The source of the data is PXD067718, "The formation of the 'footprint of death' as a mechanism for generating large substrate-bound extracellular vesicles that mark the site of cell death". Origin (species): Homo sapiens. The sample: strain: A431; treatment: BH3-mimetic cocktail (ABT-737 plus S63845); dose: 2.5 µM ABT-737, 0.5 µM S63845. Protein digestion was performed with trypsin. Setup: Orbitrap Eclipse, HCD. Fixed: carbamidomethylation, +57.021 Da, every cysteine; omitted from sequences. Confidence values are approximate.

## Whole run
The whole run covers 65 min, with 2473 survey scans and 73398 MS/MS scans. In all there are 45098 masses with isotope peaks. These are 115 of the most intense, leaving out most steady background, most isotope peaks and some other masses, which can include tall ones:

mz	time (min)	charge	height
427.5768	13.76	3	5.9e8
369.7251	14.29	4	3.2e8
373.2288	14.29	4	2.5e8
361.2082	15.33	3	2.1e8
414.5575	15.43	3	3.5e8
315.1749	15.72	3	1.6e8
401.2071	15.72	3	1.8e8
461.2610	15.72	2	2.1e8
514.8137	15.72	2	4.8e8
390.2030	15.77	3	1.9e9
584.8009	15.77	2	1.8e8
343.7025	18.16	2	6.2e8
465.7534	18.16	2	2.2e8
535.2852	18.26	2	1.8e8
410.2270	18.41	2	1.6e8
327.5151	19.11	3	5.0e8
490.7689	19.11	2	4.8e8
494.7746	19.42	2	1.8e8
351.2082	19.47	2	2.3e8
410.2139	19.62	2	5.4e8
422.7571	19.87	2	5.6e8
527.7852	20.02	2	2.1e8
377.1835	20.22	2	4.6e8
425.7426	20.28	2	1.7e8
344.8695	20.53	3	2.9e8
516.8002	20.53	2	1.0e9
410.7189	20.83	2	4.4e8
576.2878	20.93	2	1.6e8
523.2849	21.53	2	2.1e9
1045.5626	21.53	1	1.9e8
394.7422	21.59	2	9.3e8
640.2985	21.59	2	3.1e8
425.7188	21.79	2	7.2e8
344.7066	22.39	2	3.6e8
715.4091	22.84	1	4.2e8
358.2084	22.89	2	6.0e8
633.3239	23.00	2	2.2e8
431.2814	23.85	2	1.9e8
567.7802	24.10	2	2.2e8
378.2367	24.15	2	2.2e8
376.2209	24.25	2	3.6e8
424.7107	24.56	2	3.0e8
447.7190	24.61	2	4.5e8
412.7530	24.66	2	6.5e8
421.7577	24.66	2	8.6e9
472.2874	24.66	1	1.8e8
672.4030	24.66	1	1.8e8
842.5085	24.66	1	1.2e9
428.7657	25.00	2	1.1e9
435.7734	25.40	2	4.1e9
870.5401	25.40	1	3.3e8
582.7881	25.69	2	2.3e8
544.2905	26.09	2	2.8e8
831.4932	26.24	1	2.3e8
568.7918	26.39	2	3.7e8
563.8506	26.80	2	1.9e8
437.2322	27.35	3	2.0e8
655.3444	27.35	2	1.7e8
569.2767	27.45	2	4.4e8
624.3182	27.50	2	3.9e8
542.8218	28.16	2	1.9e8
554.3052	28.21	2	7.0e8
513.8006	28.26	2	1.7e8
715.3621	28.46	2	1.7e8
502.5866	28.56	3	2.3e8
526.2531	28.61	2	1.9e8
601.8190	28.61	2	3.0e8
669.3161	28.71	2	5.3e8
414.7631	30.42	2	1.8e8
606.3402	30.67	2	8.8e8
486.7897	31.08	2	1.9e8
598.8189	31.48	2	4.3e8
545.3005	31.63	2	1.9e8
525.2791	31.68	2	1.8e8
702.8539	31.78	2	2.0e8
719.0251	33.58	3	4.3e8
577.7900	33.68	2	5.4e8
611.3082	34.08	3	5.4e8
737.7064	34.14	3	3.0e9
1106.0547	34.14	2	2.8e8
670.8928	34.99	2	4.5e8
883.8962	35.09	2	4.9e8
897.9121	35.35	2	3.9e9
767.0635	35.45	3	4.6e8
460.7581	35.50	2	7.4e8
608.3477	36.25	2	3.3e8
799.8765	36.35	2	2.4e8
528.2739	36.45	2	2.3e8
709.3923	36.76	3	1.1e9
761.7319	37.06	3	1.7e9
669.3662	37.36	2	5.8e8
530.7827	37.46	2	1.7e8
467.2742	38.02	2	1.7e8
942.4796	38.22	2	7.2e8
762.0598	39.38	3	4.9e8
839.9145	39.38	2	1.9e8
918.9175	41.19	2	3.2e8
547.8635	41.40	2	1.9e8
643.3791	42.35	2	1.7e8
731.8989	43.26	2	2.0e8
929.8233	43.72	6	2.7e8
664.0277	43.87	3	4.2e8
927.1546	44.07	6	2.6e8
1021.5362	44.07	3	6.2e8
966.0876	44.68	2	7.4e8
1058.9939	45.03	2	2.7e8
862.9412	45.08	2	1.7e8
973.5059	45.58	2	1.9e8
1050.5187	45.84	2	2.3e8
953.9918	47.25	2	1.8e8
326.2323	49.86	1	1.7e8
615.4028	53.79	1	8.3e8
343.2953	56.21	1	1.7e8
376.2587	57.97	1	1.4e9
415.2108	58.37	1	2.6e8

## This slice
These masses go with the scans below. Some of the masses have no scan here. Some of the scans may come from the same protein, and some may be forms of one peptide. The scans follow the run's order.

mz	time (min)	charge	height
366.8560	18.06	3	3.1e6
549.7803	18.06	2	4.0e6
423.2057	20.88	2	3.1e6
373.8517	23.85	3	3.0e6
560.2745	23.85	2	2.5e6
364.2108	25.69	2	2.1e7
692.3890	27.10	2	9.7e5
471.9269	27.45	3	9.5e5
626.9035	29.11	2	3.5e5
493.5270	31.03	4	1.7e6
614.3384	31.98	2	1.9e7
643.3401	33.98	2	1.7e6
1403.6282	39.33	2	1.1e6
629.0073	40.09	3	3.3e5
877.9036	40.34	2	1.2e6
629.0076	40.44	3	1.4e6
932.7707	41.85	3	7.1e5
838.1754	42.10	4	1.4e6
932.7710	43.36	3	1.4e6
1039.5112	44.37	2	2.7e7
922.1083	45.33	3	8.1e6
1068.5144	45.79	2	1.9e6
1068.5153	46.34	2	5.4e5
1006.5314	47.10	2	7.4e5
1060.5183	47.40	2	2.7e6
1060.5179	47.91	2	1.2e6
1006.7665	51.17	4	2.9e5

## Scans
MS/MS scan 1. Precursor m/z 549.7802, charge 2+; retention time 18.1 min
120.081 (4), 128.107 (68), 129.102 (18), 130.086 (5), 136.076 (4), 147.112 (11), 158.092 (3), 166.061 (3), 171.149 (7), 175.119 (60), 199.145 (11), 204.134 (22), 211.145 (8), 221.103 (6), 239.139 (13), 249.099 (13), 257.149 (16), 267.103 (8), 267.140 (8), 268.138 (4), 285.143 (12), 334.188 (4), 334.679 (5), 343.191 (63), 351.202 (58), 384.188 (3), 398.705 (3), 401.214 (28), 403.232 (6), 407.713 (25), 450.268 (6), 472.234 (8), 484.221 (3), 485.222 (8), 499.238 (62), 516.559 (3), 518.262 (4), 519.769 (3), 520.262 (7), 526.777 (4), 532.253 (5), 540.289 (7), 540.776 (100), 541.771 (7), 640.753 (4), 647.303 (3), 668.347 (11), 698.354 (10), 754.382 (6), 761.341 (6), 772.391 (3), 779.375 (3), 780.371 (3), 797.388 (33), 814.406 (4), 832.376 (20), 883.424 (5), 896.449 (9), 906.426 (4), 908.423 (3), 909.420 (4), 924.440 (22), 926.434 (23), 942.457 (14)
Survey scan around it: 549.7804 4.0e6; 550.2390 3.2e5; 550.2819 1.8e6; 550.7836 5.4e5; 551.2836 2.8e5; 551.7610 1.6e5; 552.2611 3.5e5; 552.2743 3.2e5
Candidate peptides:
1) (ac)-LEEQRPER: 85%
2) other: 15%
Explained peaks: 128.107 a1, 158.092 y1-NH3, 175.119 y1, 257.149 a2, 285.143 b2, 334.188 y5-H2O 2+, 334.679 y5-NH3 2+, 343.191 y5 2+, 384.188 y3-NH3, 398.705 y6-H2O 2+, 401.214 y3, 407.713 y6 2+, 472.234 y7 2+, 540.289 y4-NH3, 540.776 prec-H2O 2+, 668.347 y5-NH3, 698.354 b5, 797.388 y6-NH3, 814.406 y6, 896.449 a7, 906.426 b7-H2O, 924.440 b7, 926.434 y7-NH3

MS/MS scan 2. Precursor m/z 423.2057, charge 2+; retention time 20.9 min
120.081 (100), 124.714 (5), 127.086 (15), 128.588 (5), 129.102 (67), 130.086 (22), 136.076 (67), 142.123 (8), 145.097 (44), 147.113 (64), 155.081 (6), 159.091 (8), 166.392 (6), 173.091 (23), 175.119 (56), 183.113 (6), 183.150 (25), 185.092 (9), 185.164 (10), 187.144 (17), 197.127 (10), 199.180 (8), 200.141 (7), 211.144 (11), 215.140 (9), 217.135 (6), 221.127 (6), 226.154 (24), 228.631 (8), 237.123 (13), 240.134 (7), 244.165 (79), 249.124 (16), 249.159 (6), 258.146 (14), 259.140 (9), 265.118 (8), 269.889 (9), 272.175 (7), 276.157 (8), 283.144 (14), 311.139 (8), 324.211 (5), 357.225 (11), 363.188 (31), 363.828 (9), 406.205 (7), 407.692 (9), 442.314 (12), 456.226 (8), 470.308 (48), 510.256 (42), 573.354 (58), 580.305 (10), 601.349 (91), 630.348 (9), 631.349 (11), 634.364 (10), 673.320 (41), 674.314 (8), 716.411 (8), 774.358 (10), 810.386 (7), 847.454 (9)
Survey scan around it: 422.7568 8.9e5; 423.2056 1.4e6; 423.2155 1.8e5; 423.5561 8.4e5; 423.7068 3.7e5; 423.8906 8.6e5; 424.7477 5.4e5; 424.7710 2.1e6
Candidate peptides:
1) ATYFSEK: 99%
Explained peaks: 120.081 imm F, 129.102 y1-H2O, 130.086 y1-NH3, 136.076 imm Y, 145.097 a2, 147.113 y1, 155.081 b2-H2O, 173.091 b2, 258.146 y2-H2O, 276.157 y2, 363.188 y3, 510.256 y4, 673.320 y5

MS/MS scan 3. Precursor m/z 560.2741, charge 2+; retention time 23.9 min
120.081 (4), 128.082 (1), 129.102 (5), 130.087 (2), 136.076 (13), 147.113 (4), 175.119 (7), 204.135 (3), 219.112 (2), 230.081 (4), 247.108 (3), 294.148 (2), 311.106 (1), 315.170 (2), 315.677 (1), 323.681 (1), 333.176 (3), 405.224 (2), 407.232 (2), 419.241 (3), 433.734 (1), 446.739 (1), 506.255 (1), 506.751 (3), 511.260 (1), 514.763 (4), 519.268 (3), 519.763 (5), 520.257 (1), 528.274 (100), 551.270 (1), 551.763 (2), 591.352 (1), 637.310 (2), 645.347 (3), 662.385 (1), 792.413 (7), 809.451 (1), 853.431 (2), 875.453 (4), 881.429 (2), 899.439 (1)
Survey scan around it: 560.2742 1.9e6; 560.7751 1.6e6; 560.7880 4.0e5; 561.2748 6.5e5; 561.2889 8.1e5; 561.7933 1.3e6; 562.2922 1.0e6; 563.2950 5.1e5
Candidate peptides:
1) YM(ox)FSRPFR: 95%
Explained peaks: 120.081 imm F, 136.076 imm Y, 175.119 y1, 247.108 b2-CH4SO, 311.106 b2, 405.224 y6 2+, 419.241 y3, 528.274 prec-CH4SO 2+, 551.270 prec-H2O 2+, 551.763 prec-NH3 2+, 637.310 b5-CH4SO, 645.347 y5-NH3, 792.413 y6-NH3, 809.451 y6, 881.429 b7-CH4SO

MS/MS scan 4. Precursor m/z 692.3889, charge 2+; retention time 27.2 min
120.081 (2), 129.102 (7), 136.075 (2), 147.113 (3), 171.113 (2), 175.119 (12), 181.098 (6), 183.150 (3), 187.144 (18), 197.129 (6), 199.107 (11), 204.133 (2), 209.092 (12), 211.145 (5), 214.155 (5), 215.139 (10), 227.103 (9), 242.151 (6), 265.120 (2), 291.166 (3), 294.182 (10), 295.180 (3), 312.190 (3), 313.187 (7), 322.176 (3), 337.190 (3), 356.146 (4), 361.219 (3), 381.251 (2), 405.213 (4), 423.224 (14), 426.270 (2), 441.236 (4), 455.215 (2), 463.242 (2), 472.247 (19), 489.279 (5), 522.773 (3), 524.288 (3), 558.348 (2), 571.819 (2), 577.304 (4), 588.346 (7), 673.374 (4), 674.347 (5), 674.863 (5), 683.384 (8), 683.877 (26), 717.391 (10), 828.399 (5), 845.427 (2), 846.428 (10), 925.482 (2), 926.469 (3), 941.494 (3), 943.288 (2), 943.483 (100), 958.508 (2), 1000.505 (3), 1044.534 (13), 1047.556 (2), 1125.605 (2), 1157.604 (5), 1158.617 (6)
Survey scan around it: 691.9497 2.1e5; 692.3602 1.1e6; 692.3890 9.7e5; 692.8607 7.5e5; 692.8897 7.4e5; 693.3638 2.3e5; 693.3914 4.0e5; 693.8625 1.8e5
Candidate peptides:
1) QLAIIGDDINRR: 98%
Explained peaks: 175.119 y1, 214.155 a2, 242.151 b2, 295.180 b3-H2O, 313.187 b3, 426.270 b4, 558.348 y4, 571.819 y10 2+, 673.374 y5, 683.384 prec-H2O 2+, 683.877 prec-NH3 2+, 828.399 y7-NH3, 845.427 y7, 958.508 y8, 1125.605 y10-NH3
Looks chimeric with: EPLTPEEVQSVR [z=2] - 227.103 b2, 361.219 y3, 441.236 b4, 489.279 y4, 588.346 y5, 717.391 y6, 846.428 y7, 943.483 y8, 1044.534 y9

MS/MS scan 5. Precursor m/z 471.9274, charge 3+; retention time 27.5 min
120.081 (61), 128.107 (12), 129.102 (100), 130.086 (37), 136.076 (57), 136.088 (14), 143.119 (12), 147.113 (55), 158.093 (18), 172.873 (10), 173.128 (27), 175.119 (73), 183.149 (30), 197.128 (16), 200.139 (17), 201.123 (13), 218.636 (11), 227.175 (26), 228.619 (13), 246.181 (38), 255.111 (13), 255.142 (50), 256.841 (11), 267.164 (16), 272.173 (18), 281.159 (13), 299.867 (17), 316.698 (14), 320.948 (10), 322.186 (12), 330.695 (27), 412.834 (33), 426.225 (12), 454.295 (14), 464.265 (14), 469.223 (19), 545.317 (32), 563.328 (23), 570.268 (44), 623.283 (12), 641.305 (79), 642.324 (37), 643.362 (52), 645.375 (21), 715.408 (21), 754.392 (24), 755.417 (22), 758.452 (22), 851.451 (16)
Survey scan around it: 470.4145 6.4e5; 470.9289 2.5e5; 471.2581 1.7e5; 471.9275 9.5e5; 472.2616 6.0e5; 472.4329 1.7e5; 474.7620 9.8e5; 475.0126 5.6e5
Candidate peptides: none found

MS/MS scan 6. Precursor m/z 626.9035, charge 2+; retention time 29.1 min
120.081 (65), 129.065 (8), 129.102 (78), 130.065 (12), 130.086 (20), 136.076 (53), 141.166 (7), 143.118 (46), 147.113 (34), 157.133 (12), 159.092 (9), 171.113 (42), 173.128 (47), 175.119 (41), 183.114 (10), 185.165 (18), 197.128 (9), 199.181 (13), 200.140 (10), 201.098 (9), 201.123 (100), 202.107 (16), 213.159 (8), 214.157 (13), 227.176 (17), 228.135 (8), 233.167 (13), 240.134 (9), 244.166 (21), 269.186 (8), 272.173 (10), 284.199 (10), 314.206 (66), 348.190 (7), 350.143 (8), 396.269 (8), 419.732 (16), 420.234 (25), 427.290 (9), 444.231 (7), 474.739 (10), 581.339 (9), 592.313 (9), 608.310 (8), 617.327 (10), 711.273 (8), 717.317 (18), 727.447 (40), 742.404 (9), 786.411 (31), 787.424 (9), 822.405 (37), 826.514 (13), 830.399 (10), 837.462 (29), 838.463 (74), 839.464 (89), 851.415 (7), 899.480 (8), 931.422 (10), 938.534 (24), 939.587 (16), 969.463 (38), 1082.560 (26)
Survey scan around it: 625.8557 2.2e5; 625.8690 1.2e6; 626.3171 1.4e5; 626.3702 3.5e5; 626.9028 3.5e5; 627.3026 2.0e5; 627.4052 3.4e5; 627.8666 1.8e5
Candidate peptides:
1) SLLLVPNGALKK: 90%
Explained peaks: 129.102 y1-H2O, 130.086 y1-NH3, 147.113 y1, 173.128 a2, 183.114 b2-H2O, 201.123 b2, 314.206 b3, 427.290 b4, 581.339 int PNGALK, 727.447 y7, 826.514 y8, 939.587 y9

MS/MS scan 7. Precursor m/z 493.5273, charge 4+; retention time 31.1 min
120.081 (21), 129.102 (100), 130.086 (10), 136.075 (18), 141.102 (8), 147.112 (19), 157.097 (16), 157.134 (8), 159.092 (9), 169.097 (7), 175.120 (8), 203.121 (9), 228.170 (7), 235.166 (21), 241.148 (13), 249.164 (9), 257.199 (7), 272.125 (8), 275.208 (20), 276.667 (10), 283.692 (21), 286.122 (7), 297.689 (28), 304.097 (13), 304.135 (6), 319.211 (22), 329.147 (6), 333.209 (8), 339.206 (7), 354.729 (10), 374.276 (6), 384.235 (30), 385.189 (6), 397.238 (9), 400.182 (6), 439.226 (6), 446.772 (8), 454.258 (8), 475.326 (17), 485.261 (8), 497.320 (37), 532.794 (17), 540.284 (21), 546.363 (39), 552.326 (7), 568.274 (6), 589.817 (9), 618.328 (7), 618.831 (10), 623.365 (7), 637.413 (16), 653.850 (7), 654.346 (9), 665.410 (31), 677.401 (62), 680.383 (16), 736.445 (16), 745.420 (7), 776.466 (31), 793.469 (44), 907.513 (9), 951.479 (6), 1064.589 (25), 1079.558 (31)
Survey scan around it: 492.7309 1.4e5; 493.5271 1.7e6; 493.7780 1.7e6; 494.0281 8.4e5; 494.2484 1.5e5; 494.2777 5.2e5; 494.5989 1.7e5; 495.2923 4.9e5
Candidate peptides:
1) LNRLPAAGVGDMVMATVKK: 99%
Explained peaks: 129.102 y1-H2O, 130.086 y1-NH3, 141.102 int PA-CO, 147.112 y1, 157.097 int GV, 169.097 int PA, 228.170 int VK, 249.164 b4 2+, 257.199 y2-H2O, 272.125 int VGD, 275.208 y2, 286.122 int MAT-H2O, 297.689 b5 2+, 304.097 int GDM, 304.135 int MAT, 329.147 int GVGD, 333.209 b6 2+, 339.206 y6 2+, 374.276 y3, 384.235 b3, 397.238 b8 2+, 446.772 b9 2+, 454.258 y8 2+, 475.326 y4, 497.320 b4, 532.794 b11 2+, 540.284 y10 2+, 546.363 y5, 589.817 y11 2+, 618.328 y12 2+, 618.831 y12 2+ iso1, 637.413 a6, 653.850 y13 2+, 654.346 y13 2+ iso1, 665.410 b6, 677.401 y6, 736.445 b7, 776.466 y7, 793.469 b8, 907.513 y8, 1064.589 b11, 1079.558 y10

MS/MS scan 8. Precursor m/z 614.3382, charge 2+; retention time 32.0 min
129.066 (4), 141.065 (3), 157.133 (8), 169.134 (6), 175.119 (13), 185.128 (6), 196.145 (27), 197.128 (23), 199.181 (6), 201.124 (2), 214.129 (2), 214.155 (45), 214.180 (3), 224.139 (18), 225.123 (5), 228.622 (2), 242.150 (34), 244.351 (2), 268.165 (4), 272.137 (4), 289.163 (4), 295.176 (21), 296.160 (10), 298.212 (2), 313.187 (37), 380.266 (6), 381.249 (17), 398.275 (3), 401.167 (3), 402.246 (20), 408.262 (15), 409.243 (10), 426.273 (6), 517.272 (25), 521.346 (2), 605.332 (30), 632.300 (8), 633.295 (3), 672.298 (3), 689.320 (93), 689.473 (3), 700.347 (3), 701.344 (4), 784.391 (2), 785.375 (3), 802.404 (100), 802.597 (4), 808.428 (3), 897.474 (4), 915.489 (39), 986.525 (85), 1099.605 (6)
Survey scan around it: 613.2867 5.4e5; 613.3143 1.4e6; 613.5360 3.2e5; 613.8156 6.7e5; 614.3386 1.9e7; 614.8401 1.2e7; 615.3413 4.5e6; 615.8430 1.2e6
Compared with scan 4, this peptide measures about 156.10 Da lighter. Shared peaks include that scan's b2, b3, b4 and y1. Shifted by that mass: scan 4's y4 to 402.246 (y3 here), y5 to 517.272 (y4 here), y7 to 689.320 (y6 here), y8 to 802.404 (y7 here).
Candidate peptides:
1) QLAIIGDDINR: 99%
Explained peaks: 157.133 int LA-CO, 175.119 y1, 185.128 int LA, 214.155 a2, 224.139 b2-H2O, 225.123 b2-NH3, 242.150 b2, 272.137 y2-NH3, 289.163 y2, 295.176 b3-H2O, 296.160 b3-NH3, 298.212 int LAI, 313.187 b3, 398.275 a4, 401.167 int IGDD, 402.246 y3, 408.262 b4-H2O, 409.243 b4-NH3, 426.273 b4, 517.272 y4, 521.346 b5-H2O, 605.332 prec-H2O 2+, 632.300 y5, 672.298 y6-NH3, 689.320 y6, 784.391 y7-H2O, 785.375 y7-NH3, 802.404 y7, 897.474 y8-H2O, 915.489 y8, 986.525 y9, 1099.605 y10

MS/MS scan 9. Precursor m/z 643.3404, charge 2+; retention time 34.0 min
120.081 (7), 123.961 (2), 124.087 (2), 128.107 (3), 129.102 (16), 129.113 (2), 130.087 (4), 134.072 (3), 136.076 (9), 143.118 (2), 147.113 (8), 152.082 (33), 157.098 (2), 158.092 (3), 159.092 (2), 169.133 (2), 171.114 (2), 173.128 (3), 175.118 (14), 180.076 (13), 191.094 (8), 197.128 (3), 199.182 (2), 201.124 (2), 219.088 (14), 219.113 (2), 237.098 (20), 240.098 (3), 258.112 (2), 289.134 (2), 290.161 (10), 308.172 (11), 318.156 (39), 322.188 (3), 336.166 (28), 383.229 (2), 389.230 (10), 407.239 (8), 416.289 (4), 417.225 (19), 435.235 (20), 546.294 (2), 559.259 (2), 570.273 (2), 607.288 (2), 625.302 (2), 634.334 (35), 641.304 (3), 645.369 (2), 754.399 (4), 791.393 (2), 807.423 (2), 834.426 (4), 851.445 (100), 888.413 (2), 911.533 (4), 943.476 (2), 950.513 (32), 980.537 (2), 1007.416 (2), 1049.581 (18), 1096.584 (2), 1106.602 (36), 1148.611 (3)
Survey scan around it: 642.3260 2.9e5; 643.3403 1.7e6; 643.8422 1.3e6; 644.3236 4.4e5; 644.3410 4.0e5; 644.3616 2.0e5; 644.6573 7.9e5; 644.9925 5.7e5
Candidate peptides:
1) (ac)-HGVVPLATYMR: 80%
2) other: 20%
Explained peaks: 129.102 int GV-CO, 129.113 imm R, 136.076 imm Y, 152.082 a1, 157.098 int GV, 158.092 y1-NH3, 169.133 int VP-CO, 175.118 y1, 180.076 b1, 197.128 int VP, 219.088 b2-H2O, 237.098 b2, 289.134 y2-NH3, 308.172 a3, 318.156 b3-H2O, 336.166 b3, 383.229 int PLAT, 407.239 a4, 417.225 b4-H2O, 435.235 b4, 546.294 int PLATY, 570.273 y4, 634.334 prec-H2O 2+, 641.304 y5, 645.369 b6, 754.399 y6, 834.426 y7-NH3, 851.445 y7, 950.513 y8, 1049.581 y9, 1106.602 y10

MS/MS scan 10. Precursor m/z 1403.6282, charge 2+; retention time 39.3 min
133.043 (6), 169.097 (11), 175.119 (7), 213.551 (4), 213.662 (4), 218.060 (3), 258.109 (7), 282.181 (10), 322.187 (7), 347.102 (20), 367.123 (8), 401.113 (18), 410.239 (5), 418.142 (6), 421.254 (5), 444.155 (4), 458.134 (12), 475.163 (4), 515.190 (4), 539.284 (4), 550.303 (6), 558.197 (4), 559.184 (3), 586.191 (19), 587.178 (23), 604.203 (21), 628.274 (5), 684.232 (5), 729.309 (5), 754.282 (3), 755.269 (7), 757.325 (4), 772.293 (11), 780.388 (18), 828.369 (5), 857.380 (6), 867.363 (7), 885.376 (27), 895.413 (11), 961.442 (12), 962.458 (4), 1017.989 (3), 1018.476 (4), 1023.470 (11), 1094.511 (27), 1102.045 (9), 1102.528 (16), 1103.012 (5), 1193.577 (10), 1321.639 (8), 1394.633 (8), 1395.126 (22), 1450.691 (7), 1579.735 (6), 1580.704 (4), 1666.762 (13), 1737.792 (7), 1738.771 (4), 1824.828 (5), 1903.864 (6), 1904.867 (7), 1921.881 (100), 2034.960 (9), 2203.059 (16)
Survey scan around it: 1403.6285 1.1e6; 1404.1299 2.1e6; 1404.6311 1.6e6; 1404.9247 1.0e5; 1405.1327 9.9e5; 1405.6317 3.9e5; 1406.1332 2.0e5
Candidate peptides:
1) QECGEPALPSASEEQVAQDTEEVFR: 99%
Explained peaks: 133.043 imm C(cam), 169.097 int PA, 175.119 y1, 218.060 int CG, 258.109 b2, 282.181 int PAL, 322.187 y2, 347.102 int ECG, 401.113 b3-NH3, 418.142 b3, 421.254 y3, 444.155 int CGEP, 458.134 b4-NH3, 475.163 b4, 550.303 y4, 586.191 b5-H2O, 587.178 b5-NH3, 604.203 b5, 684.232 b6-NH3, 754.282 b7-H2O, 755.269 b7-NH3, 772.293 b7, 780.388 y6, 857.380 a8, 867.363 b8-H2O, 885.376 b8, 895.413 y7, 961.442 y17 2+, 1017.989 y18 2+, 1023.470 y8, 1094.511 y9, 1102.045 y20 2+, 1193.577 y10, 1321.639 y11, 1394.633 prec-H2O 2+, 1395.126 prec-NH3 2+, 1450.691 y12, 1579.735 y13, 1666.762 y14, 1737.792 y15, 1824.828 y16, 1903.864 y17-H2O, 1904.867 y17-NH3, 1921.881 y17, 2034.960 y18, 2203.059 y20

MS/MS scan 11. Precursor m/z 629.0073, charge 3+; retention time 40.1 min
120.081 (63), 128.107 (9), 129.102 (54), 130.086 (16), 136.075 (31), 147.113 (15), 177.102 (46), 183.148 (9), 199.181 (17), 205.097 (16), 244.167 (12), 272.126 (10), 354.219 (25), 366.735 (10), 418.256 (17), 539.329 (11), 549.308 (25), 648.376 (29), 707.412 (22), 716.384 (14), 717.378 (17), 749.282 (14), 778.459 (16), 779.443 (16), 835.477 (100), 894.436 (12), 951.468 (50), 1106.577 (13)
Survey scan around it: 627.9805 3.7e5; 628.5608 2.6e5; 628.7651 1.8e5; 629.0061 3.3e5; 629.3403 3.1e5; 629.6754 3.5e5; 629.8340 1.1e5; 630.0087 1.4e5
Candidate peptides:
1) (ac)-LNRLPAAGVGDMVMATVK: 85%
2) other: 15%
Explained peaks: 128.107 a1, 129.102 y1-H2O, 130.086 y1-NH3, 147.113 y1, 272.126 int VGD, 354.219 b6 2+, 539.329 b4, 549.308 y5, 648.376 y6, 707.412 b6, 778.459 b7, 835.477 b8, 894.436 y8, 951.468 y9

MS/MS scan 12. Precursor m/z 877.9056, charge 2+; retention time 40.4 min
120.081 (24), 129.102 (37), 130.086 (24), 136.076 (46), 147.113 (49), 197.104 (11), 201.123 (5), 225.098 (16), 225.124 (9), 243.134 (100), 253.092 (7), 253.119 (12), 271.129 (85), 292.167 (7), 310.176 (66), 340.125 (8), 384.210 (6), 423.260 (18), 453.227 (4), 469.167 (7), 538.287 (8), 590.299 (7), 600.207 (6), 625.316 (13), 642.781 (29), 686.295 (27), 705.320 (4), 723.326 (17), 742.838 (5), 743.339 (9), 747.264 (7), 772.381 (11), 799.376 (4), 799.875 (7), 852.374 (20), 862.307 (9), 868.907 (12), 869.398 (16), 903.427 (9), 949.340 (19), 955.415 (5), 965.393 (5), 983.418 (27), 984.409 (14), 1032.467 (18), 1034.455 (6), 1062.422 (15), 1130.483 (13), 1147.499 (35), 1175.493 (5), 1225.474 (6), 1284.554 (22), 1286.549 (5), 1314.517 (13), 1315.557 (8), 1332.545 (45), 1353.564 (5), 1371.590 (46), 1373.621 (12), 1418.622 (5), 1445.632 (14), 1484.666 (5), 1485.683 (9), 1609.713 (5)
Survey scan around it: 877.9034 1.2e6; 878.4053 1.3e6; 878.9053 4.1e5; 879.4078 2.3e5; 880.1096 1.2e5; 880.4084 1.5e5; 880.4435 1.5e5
Candidate peptides:
1) (ac)-DLISHDEMFSDIYK: 80%
2) other: 20%
Explained peaks: 120.081 imm F, 129.102 y1-H2O, 130.086 y1-NH3, 136.076 imm Y, 147.113 y1, 197.104 int SH-CO, 201.123 int IS, 225.098 int SH, 243.134 a2, 253.092 int HD, 253.119 b2-H2O, 271.129 b2, 292.167 y2-H2O, 310.176 y2, 340.125 int SHD, 384.210 b3, 423.260 y3, 469.167 int SHDE, 538.287 y4, 590.299 b5-H2O, 625.316 y5, 642.781 y10 2+, 686.295 y11 2+, 705.320 b6-H2O, 723.326 b6, 742.838 y12 2+, 772.381 y6, 799.376 y13 2+, 799.875 y13 2+ iso1, 852.374 b7, 903.427 y7, 955.415 a8, 965.393 b8-H2O, 983.418 b8, 1032.467 y8, 1130.483 b9, 1147.499 y9, 1284.554 y10, 1314.517 b11-H2O, 1332.545 b11, 1353.564 y11-H2O, 1371.590 y11, 1445.632 b12, 1484.666 y12

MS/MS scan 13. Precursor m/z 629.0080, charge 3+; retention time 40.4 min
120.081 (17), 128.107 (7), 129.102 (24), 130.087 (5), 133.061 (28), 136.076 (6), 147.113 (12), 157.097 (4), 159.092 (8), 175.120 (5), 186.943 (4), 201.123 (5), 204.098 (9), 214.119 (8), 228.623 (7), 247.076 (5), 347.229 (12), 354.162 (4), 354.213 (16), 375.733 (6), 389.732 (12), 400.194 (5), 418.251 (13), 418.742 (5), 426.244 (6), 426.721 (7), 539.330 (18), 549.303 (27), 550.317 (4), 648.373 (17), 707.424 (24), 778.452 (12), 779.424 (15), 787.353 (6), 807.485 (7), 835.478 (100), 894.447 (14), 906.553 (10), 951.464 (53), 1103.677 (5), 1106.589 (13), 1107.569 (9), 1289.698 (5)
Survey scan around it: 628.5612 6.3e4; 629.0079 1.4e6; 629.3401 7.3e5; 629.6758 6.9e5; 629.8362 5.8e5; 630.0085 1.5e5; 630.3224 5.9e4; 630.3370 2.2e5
The same precursor as scan 11 and at about the same time. Recurring here: scan 11's b6 2+, b7, b8, y1, y5, y6, y8 and y9.
Candidate peptides:
1) (ac)-LNRLPAAGVGDMVMATVK: 90%
Explained peaks: 128.107 a1, 129.102 y1-H2O, 130.087 y1-NH3, 147.113 y1, 157.097 int GV, 201.123 y4-NH3 2+, 214.119 int GVG, 247.076 int DM, 347.229 y3, 354.213 b6 2+, 389.732 b7 2+, 418.251 b8 2+, 426.244 b3, 539.330 b4, 549.303 y5, 648.373 y6, 707.424 b6, 778.452 b7, 779.424 y7, 807.485 a8, 835.478 b8, 894.447 y8, 951.464 y9, 1106.589 b11, 1107.569 y11

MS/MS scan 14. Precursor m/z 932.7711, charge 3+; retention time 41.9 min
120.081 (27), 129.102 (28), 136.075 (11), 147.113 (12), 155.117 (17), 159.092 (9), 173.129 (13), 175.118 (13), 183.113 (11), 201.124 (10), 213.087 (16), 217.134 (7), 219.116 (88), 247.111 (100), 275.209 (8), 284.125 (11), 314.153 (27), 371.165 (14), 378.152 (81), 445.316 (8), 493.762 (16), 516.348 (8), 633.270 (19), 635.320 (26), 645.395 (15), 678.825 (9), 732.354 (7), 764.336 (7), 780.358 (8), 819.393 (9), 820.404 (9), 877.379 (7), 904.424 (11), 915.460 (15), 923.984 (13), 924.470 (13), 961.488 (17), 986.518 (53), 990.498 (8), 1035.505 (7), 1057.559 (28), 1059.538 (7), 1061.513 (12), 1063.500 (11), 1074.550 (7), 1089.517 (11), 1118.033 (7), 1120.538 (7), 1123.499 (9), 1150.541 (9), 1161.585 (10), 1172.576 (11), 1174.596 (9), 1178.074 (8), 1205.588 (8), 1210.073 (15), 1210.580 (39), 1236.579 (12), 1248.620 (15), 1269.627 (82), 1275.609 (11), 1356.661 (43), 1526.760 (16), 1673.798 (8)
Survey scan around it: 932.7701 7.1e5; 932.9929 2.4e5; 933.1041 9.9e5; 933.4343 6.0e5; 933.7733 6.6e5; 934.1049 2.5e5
Candidate peptides:
1) M(ox)VMPSWFDLM(ox)GLSPDAPEDEAGIKK: 98%
Explained peaks: 120.081 imm F, 129.102 y1-H2O, 147.113 y1, 159.092 imm W, 173.129 int LS-CO, 183.113 b2-CH4SO, 201.124 int LS, 213.087 int PD, 219.116 a2, 247.111 b2, 275.209 y2, 284.125 int PDA, 314.153 b3-CH4SO, 378.152 b3, 445.316 y4, 493.762 y9 2+, 516.348 y5, 633.270 int PSWFD, 635.320 y12 2+, 645.395 y6, 678.825 y13 2+, 877.379 b7-H2O, 986.518 y9, 1057.559 y10, 1118.033 y20 2+, 1123.499 b9, 1172.576 y11, 1178.074 y22-CH4SO 2+, 1210.073 y22 2+, 1210.580 y22 2+ iso1, 1269.627 y12, 1275.609 y23 2+, 1356.661 y13, 1526.760 y15, 1673.798 y16

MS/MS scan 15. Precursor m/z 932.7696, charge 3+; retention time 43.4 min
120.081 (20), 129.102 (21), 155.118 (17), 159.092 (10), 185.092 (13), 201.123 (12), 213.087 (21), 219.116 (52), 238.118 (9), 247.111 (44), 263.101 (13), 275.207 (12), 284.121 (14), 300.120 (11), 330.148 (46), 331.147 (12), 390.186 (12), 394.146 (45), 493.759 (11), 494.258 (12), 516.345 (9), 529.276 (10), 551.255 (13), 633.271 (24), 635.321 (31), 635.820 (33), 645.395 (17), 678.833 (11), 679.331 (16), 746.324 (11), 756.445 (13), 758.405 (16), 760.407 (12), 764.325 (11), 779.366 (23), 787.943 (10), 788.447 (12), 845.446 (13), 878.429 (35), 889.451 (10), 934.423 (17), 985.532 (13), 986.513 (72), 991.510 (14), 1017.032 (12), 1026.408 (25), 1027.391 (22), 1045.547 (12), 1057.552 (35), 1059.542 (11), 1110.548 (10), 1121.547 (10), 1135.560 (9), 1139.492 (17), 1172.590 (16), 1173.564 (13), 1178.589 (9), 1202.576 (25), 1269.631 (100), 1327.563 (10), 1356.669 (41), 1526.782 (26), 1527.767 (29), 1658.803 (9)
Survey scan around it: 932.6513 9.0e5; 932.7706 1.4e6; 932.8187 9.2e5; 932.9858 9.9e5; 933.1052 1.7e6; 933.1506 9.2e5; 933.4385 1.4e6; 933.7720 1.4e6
The same precursor as scan 14, but 2 min later. A modification may sit on another residue here, which would move the fragments between the two sites. Shared peaks include scan 14's y9 2+, y10, y11, y12, y12 2+, y13, y13 2+ and y15.
Candidate peptides:
1) M(ox)VM(ox)PSWFDLMGLSPDAPEDEAGIKK: 99%
Explained peaks: 120.081 imm F, 129.102 y1-H2O, 159.092 imm W, 185.092 int PS, 201.123 int LS, 213.087 int PD, 219.116 a2, 247.111 b2, 263.101 int FD, 275.207 y2, 284.121 int PDA, 300.120 int SPD, 330.148 b3-CH4SO, 394.146 b3, 493.759 y9 2+, 494.258 y9 2+ iso1, 516.345 y5, 529.276 y10 2+, 633.271 int PSWFD, 635.321 y12 2+, 635.820 y12 2+ iso1, 645.395 y6, 678.833 y13 2+, 679.331 y13 2+ iso1, 760.407 y7, 764.325 b6, 889.451 y8, 986.513 y9, 1026.408 b8, 1057.552 y10, 1139.492 b9, 1172.590 y11, 1269.631 y12, 1327.563 b11, 1356.669 y13, 1526.782 y15

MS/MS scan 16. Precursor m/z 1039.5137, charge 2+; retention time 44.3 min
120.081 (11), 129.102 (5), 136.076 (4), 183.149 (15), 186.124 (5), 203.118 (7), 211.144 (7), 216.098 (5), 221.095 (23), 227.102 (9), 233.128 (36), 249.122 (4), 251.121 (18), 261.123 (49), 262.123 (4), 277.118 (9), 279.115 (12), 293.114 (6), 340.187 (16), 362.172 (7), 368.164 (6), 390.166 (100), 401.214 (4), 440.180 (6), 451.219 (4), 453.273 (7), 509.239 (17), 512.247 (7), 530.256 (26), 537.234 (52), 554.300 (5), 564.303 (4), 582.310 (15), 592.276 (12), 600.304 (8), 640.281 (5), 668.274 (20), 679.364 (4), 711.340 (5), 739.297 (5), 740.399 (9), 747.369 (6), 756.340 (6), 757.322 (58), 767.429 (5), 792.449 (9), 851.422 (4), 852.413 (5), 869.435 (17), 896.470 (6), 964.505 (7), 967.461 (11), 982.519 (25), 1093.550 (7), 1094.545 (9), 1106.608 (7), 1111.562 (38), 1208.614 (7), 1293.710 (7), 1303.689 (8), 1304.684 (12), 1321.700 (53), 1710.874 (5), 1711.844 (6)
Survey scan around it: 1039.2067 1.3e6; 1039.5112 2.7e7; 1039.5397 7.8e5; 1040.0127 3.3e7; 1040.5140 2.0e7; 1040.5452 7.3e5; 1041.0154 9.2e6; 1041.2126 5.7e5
Candidate peptides:
1) TNGKEPELLEPIPYEFMA: 99%
Explained peaks: 120.081 imm F, 136.076 imm Y, 183.149 int PI-CO, 186.124 int GK, 211.144 int PI, 216.098 b2, 221.095 y2, 227.102 int EP, 233.128 int PY-CO, 249.122 int EF-CO, 251.121 int FM-CO, 261.123 int PY, 277.118 int EF, 279.115 int FM, 293.114 int YE, 340.187 int PEL, 368.164 y3, 390.166 int PYE, 401.214 b4, 440.180 int YEF, 453.273 int PELL, 512.247 b5-H2O, 530.256 b5, 537.234 int PYEF, 582.310 int PELLE, 600.304 int PIPYE, 668.274 int PYEFM, 679.364 int PELLEP, 747.369 int PIPYEF, 757.322 y6, 851.422 b8-H2O, 852.413 b8-NH3, 869.435 b8, 964.505 b9-H2O, 967.461 y8, 982.519 b9, 1093.550 b10-H2O, 1094.545 b10-NH3, 1111.562 b10, 1208.614 b11, 1293.710 a12, 1303.689 b12-H2O, 1304.684 b12-NH3, 1321.700 b12

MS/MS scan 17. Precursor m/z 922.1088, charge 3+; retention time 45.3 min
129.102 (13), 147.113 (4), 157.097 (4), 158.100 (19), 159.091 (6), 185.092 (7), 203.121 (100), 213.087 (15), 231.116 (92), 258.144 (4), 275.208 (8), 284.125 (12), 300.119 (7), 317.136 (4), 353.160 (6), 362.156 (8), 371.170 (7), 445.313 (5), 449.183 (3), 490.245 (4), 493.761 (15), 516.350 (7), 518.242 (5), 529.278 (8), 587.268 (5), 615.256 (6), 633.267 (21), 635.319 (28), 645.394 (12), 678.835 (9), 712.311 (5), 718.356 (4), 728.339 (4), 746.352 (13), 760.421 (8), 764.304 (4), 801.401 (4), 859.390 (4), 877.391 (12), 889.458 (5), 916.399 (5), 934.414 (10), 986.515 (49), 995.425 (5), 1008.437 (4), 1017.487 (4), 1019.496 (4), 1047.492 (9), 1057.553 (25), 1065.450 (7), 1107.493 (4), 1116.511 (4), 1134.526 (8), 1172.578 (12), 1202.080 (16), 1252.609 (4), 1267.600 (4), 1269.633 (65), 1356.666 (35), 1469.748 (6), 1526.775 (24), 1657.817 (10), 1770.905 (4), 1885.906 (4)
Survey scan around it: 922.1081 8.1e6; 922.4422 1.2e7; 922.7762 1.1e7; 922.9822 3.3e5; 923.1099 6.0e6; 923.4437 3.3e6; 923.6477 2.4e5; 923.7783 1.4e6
Against scan 15, this peptide measures about 31.98 Da lighter. The peaks in common include that scan's y10, y10 2+, y11, y12, y12 2+, y13, y13 2+ and y15. Shifted by that mass: scan 15's b3 to 362.156, b9 to 1107.493.
Candidate peptides:
1) MVMPSWFDLMGLSPDAPEDEAGIKK: 99%
Explained peaks: 129.102 y1-H2O, 147.113 y1, 157.097 int PS-CO, 159.091 imm W, 185.092 int PS, 203.121 a2, 213.087 int PD, 231.116 b2, 258.144 int GLS, 275.208 y2, 284.125 int PDA, 300.119 int SPD, 353.160 int PSW-H2O, 362.156 b3, 371.170 int PSW, 445.313 y4, 449.183 int WFD, 493.761 y9 2+, 516.350 y5, 518.242 int PSWF, 529.278 y10 2+, 633.267 int PSWFD, 635.319 y12 2+, 645.394 y6, 678.835 y13 2+, 746.352 int PSWFDL, 760.421 y7, 889.458 y8, 986.515 y9, 1057.553 y10, 1107.493 b9, 1172.578 y11, 1202.080 y22 2+, 1252.609 y12-NH3, 1267.600 y23 2+, 1269.633 y12, 1356.666 y13, 1469.748 y14, 1526.775 y15, 1657.817 y16, 1770.905 y17, 1885.906 y18

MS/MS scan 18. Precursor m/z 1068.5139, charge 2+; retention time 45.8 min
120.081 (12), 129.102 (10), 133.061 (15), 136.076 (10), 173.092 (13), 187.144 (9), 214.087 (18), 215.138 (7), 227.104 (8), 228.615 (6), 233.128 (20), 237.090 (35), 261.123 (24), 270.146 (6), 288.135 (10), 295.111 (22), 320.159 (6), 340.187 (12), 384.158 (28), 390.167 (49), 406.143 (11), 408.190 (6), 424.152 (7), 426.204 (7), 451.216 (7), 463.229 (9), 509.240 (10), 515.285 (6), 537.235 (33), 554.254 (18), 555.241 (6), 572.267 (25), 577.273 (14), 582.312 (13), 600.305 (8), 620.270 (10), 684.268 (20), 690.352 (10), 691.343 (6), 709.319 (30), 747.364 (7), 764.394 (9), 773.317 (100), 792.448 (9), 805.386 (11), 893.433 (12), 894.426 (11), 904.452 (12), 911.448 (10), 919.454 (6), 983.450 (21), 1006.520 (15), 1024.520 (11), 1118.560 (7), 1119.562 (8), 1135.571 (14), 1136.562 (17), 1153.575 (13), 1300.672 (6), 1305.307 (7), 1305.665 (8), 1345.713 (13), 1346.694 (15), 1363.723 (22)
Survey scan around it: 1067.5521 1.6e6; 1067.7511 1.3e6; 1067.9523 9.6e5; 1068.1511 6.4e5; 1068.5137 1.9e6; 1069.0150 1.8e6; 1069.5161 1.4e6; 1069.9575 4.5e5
Candidate peptides:
1) TNGK(ac)EPELLEPIPYEFM(ox)A: 20%
2) (ac)-TNGKEPELLEPIPYEFM(ox)A: 15%
3) other: 65%
Too few site-determining ions to place the modification firmly.
Explained peaks (best match): 120.081 imm F, 136.076 imm Y, 173.092 y2-CH4SO, 227.104 int EP, 233.128 int PY-CO, 237.090 y2, 261.123 int PY, 295.111 int FM(ox), 320.159 y3-CH4SO, 340.187 int PEL, 384.158 y3, 390.167 int PYE, 406.143 int EFM(ox)-H2O, 424.152 int EFM(ox), 537.235 int PYEF, 554.254 b5-H2O, 555.241 b5-NH3, 572.267 b5, 582.312 int PELLE, 600.305 int PIPYE, 684.268 int PYEFM(ox), 709.319 y6-CH4SO, 773.317 y6, 893.433 b8-H2O, 894.426 b8-NH3, 911.448 b8, 919.454 y8-CH4SO, 983.450 y8, 1006.520 b9-H2O, 1024.520 b9, 1135.571 b10-H2O, 1153.575 b10, 1345.713 b12-H2O, 1346.694 b12-NH3, 1363.723 b12

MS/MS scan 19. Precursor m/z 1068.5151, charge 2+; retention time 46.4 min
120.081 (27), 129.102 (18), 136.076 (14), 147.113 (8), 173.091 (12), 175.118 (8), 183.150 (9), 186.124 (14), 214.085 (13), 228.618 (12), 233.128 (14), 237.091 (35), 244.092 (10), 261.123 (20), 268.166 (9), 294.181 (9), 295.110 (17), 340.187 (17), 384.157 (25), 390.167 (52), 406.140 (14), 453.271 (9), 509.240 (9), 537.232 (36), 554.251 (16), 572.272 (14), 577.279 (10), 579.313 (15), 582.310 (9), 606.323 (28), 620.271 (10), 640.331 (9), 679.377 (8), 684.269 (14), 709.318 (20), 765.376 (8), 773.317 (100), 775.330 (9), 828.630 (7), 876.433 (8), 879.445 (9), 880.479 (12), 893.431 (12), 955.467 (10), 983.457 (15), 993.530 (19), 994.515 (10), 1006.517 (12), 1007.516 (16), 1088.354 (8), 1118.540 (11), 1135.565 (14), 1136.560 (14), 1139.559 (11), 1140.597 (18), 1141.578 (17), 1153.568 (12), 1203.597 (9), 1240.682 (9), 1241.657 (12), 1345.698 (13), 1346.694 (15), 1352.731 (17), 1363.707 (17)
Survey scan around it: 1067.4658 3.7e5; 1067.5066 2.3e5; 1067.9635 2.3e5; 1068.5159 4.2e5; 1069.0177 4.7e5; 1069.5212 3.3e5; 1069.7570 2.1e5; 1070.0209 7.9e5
Candidate peptides:
1) (ac)-TNGKEPELLEPIPYEFM(ox)A: 25%
2) TNGK(ac)EPELLEPIPYEFM(ox)A: 5%
3) other: 70%
Too few site-determining ions to place the modification firmly.
Explained peaks (best match): 120.081 imm F, 136.076 imm Y, 173.091 y2-CH4SO, 237.091 y2, 340.187 int PEL, 384.157 y3, 390.167 int PYE, 453.271 int PELL, 537.232 int PYEF, 554.251 b5-H2O, 572.272 b5, 577.279 b10 2+, 582.310 int PELLE, 684.269 int PYEFM(ox), 709.318 y6-CH4SO, 773.317 y6, 893.431 b8-H2O, 983.457 y8, 1006.517 b9-H2O, 1007.516 b9-NH3, 1135.565 b10-H2O, 1136.560 b10-NH3, 1153.568 b10, 1345.698 b12-H2O, 1346.694 b12-NH3, 1363.707 b12

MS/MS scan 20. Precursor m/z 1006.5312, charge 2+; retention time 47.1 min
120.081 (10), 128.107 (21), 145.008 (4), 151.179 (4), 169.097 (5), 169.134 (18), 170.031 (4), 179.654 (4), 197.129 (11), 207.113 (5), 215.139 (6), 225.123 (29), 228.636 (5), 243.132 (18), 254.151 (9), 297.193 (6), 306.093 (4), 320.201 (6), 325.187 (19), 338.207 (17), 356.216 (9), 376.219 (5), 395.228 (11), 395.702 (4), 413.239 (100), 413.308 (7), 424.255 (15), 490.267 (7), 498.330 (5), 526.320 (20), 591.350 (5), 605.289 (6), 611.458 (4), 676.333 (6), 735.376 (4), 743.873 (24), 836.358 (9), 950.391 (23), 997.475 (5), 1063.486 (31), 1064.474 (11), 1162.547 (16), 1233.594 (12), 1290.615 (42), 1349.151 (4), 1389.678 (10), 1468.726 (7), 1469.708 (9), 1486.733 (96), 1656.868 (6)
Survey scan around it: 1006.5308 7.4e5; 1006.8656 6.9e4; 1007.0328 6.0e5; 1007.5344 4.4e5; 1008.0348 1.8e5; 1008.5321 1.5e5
Candidate peptides:
1) (ac)-ISLGLPVGAVINCADNTGAK: 85%
2) other: 15%
Explained peaks: 128.107 a1, 169.134 int PV-CO, 197.129 int PV, 215.139 a2, 225.123 b2-H2O, 243.132 b2, 254.151 int PVG, 325.187 int PVGA, 338.207 b3-H2O, 356.216 b3, 376.219 y4, 395.228 b4-H2O, 413.239 b4, 424.255 int PVGAV, 490.267 y5, 498.330 a5, 526.320 b5, 605.289 y6, 676.333 y7, 743.873 y15 2+, 836.358 y8, 950.391 y9, 1063.486 y10, 1162.547 y11, 1233.594 y12, 1290.615 y13, 1389.678 y14, 1468.726 y15-H2O, 1469.708 y15-NH3, 1486.733 y15, 1656.868 y17

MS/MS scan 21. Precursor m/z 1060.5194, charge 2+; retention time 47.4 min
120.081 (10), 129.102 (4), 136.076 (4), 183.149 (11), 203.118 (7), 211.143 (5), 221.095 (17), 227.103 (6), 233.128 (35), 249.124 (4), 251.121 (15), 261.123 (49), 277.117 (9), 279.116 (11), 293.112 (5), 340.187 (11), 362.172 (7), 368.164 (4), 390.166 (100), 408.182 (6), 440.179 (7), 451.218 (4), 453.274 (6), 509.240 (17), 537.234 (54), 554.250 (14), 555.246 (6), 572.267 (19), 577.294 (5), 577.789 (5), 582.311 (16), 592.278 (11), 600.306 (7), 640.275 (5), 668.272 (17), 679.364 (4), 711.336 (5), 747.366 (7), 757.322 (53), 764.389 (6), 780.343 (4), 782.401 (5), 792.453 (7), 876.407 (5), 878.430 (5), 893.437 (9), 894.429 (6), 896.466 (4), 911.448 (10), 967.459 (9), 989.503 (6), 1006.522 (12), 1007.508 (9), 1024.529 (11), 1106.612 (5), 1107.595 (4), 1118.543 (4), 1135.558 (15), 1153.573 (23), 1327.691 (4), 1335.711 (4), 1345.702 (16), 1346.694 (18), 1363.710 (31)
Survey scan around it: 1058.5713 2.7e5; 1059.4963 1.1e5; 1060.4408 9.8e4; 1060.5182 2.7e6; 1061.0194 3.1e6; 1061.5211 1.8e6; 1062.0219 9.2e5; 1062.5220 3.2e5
Candidate peptides:
1) (ac)-TNGKEPELLEPIPYEFMA: 30%
2) other: 70%
Explained peaks: 120.081 imm F, 136.076 imm Y, 221.095 y2, 340.187 int PEL, 368.164 y3, 390.166 int PYE, 440.179 int YEF, 453.274 int PELL, 537.234 int PYEF, 555.246 b5-NH3, 572.267 b5, 577.294 b10 2+, 582.311 int PELLE, 600.306 int PIPYE, 668.272 int PYEFM, 679.364 int PELLEP, 747.366 int PIPYEF, 757.322 y6, 893.437 b8-H2O, 894.429 b8-NH3, 911.448 b8, 967.459 y8, 1006.522 b9-H2O, 1007.508 b9-NH3, 1024.529 b9, 1135.558 b10-H2O, 1153.573 b10, 1335.711 a12, 1345.702 b12-H2O, 1346.694 b12-NH3, 1363.710 b12

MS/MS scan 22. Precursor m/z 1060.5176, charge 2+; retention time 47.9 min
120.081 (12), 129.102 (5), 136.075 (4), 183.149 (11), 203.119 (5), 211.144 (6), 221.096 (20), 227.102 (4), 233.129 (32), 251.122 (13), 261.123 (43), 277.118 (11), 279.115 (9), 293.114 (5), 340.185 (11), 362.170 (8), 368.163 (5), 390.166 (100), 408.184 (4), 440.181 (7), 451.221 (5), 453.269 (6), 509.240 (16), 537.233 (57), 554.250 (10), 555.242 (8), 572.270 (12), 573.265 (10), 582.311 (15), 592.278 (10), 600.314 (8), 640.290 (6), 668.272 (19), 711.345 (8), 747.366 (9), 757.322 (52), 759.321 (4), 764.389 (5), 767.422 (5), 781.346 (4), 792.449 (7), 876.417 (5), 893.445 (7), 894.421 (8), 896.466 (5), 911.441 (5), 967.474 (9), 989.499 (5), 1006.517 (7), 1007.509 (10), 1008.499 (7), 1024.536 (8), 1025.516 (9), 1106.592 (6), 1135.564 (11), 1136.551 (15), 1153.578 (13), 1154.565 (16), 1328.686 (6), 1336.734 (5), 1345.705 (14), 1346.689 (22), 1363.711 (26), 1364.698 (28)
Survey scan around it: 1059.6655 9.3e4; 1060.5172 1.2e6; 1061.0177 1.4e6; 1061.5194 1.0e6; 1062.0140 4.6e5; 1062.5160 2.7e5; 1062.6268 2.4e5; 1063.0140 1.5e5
Candidate peptides:
1) (ac)-TNGKEPELLEPIPYEFMA: 20%
2) TNGK(ac)EPELLEPIPYEFMA: 10%
3) other: 70%
Too few site-determining ions to place the modification firmly.
Explained peaks (best match): 120.081 imm F, 136.075 imm Y, 221.096 y2, 340.185 int PEL, 368.163 y3, 390.166 int PYE, 440.181 int YEF, 453.269 int PELL, 537.233 int PYEF, 554.250 b5-H2O, 555.242 b5-NH3, 572.270 b5, 582.311 int PELLE, 668.272 int PYEFM, 747.366 int PIPYEF, 757.322 y6, 781.346 b7-NH3, 893.445 b8-H2O, 894.421 b8-NH3, 911.441 b8, 967.474 y8, 1006.517 b9-H2O, 1007.509 b9-NH3, 1024.536 b9, 1135.564 b10-H2O, 1136.551 b10-NH3, 1153.578 b10, 1345.705 b12-H2O, 1346.689 b12-NH3, 1363.711 b12

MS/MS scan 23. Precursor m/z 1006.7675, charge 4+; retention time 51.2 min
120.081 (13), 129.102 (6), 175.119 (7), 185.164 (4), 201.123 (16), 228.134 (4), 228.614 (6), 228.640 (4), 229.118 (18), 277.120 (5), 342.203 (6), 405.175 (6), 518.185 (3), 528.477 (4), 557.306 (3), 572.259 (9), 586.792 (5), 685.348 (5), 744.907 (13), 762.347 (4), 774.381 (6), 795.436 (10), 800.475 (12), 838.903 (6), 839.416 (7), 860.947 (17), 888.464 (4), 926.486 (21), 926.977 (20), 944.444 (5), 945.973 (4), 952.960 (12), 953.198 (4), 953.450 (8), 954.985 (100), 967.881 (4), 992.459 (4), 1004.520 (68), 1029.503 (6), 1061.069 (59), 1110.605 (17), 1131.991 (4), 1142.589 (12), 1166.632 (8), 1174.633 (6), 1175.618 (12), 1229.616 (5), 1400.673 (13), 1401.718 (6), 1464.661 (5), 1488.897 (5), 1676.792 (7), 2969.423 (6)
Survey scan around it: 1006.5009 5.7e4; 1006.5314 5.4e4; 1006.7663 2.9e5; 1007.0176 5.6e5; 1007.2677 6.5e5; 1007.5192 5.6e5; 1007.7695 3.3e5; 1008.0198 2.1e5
Candidate peptides:
1) DLIDDLKSELSGNFEQVIVGMMTPTVLYDVQELRR: 99%
Explained peaks: 120.081 imm F, 175.119 y1, 201.123 a2, 228.134 int QV, 229.118 b2, 277.120 int FE, 342.203 b3, 405.175 int FEQ, 572.259 b5, 685.348 b6, 744.907 y12 2+, 774.381 b14 2+, 795.436 y13 2+, 800.475 y6, 838.903 b15 2+, 860.947 y14 2+, 926.486 y15 2+, 945.973 y16-H2O 2+, 954.985 y16 2+, 1004.520 y17 2+, 1029.503 b9, 1061.069 y18 2+, 1110.605 y19 2+, 1142.589 b10, 1174.633 y20 2+, 1229.616 b11, 1400.673 b13, 1676.792 b15

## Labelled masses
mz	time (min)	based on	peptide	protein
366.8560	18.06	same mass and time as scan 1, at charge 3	(ac)-LEEQRPER	TPT1 (or a close relative)
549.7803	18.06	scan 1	(ac)-LEEQRPER	TPT1 (or a close relative)
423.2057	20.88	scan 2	ATYFSEK	COMMD7
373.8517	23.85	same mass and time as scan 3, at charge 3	YM(ox)FSRPFR	RPL21
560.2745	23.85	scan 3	YM(ox)FSRPFR	RPL21
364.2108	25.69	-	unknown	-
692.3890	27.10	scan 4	QLAIIGDDINRR	BAK1
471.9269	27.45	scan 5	unknown	-
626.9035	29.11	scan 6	SLLLVPNGALKK	COMMD7
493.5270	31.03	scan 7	LNRLPAAGVGDMVMATVKK	RPL23
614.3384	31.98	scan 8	QLAIIGDDINR	BAK1
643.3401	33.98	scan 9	(ac)-HGVVPLATYMR (uncertain)	RPL21, if the peptide is right
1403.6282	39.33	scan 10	QECGEPALPSASEEQVAQDTEEVFR	BAK1
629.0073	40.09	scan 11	(ac)-LNRLPAAGVGDMVMATVK	RPL23
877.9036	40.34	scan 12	(ac)-DLISHDEMFSDIYK (uncertain)	TPT1, if the peptide is right
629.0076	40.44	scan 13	(ac)-LNRLPAAGVGDMVMATVK	RPL23
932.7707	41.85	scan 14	M(ox)VMPSWFDLM(ox)GLSPDAPEDEAGIKK	LYPLA2
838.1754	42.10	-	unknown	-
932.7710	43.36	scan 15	M(ox)VM(ox)PSWFDLMGLSPDAPEDEAGIKK	LYPLA2
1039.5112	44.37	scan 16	TNGKEPELLEPIPYEFMA	RPL21
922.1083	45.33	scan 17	MVMPSWFDLMGLSPDAPEDEAGIKK	LYPLA2
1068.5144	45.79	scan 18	TNGK(ac)EPELLEPIPYEFM(ox)A (only a guess)	RPL21, if the peptide is right
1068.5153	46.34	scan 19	(ac)-TNGKEPELLEPIPYEFM(ox)A (only a guess)	RPL21, if the peptide is right
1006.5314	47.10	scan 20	(ac)-ISLGLPVGAVINCADNTGAK	RPL23
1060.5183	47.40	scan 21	(ac)-TNGKEPELLEPIPYEFMA (only a guess)	RPL21, if the peptide is right
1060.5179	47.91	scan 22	(ac)-TNGKEPELLEPIPYEFMA (only a guess)	RPL21, if the peptide is right
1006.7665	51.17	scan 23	DLIDDLKSELSGNFEQVIVGMMTPTVLYDVQELRR	ANXA4

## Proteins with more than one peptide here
- Scans 2 and 6: 2 peptides of COMM domain-containing protein 7 (COMMD7, Q86VX2). These scans cover residues 74-85 and 106-112 of its 200 residues.
- Scans 3 and 16: 2 peptides of Large ribosomal subunit protein eL21 (RPL21, P46778). These scans cover residues 13-20 and 143-160 of its 160 residues. Scans 9, 18, 19, 21 and 22 may belong here too.
- Scans 4, 8 and 10: 3 peptides of Bcl-2 homologous antagonist/killer (BAK1, Q16611). These scans cover residues 12-36 and 77-88 of its 211 residues.
- Scans 7, 11, 13 and 20: 3 peptides of Large ribosomal subunit protein uL14 (RPL23, P62829). These scans cover residues 16-35 and 49-67 of its 140 residues.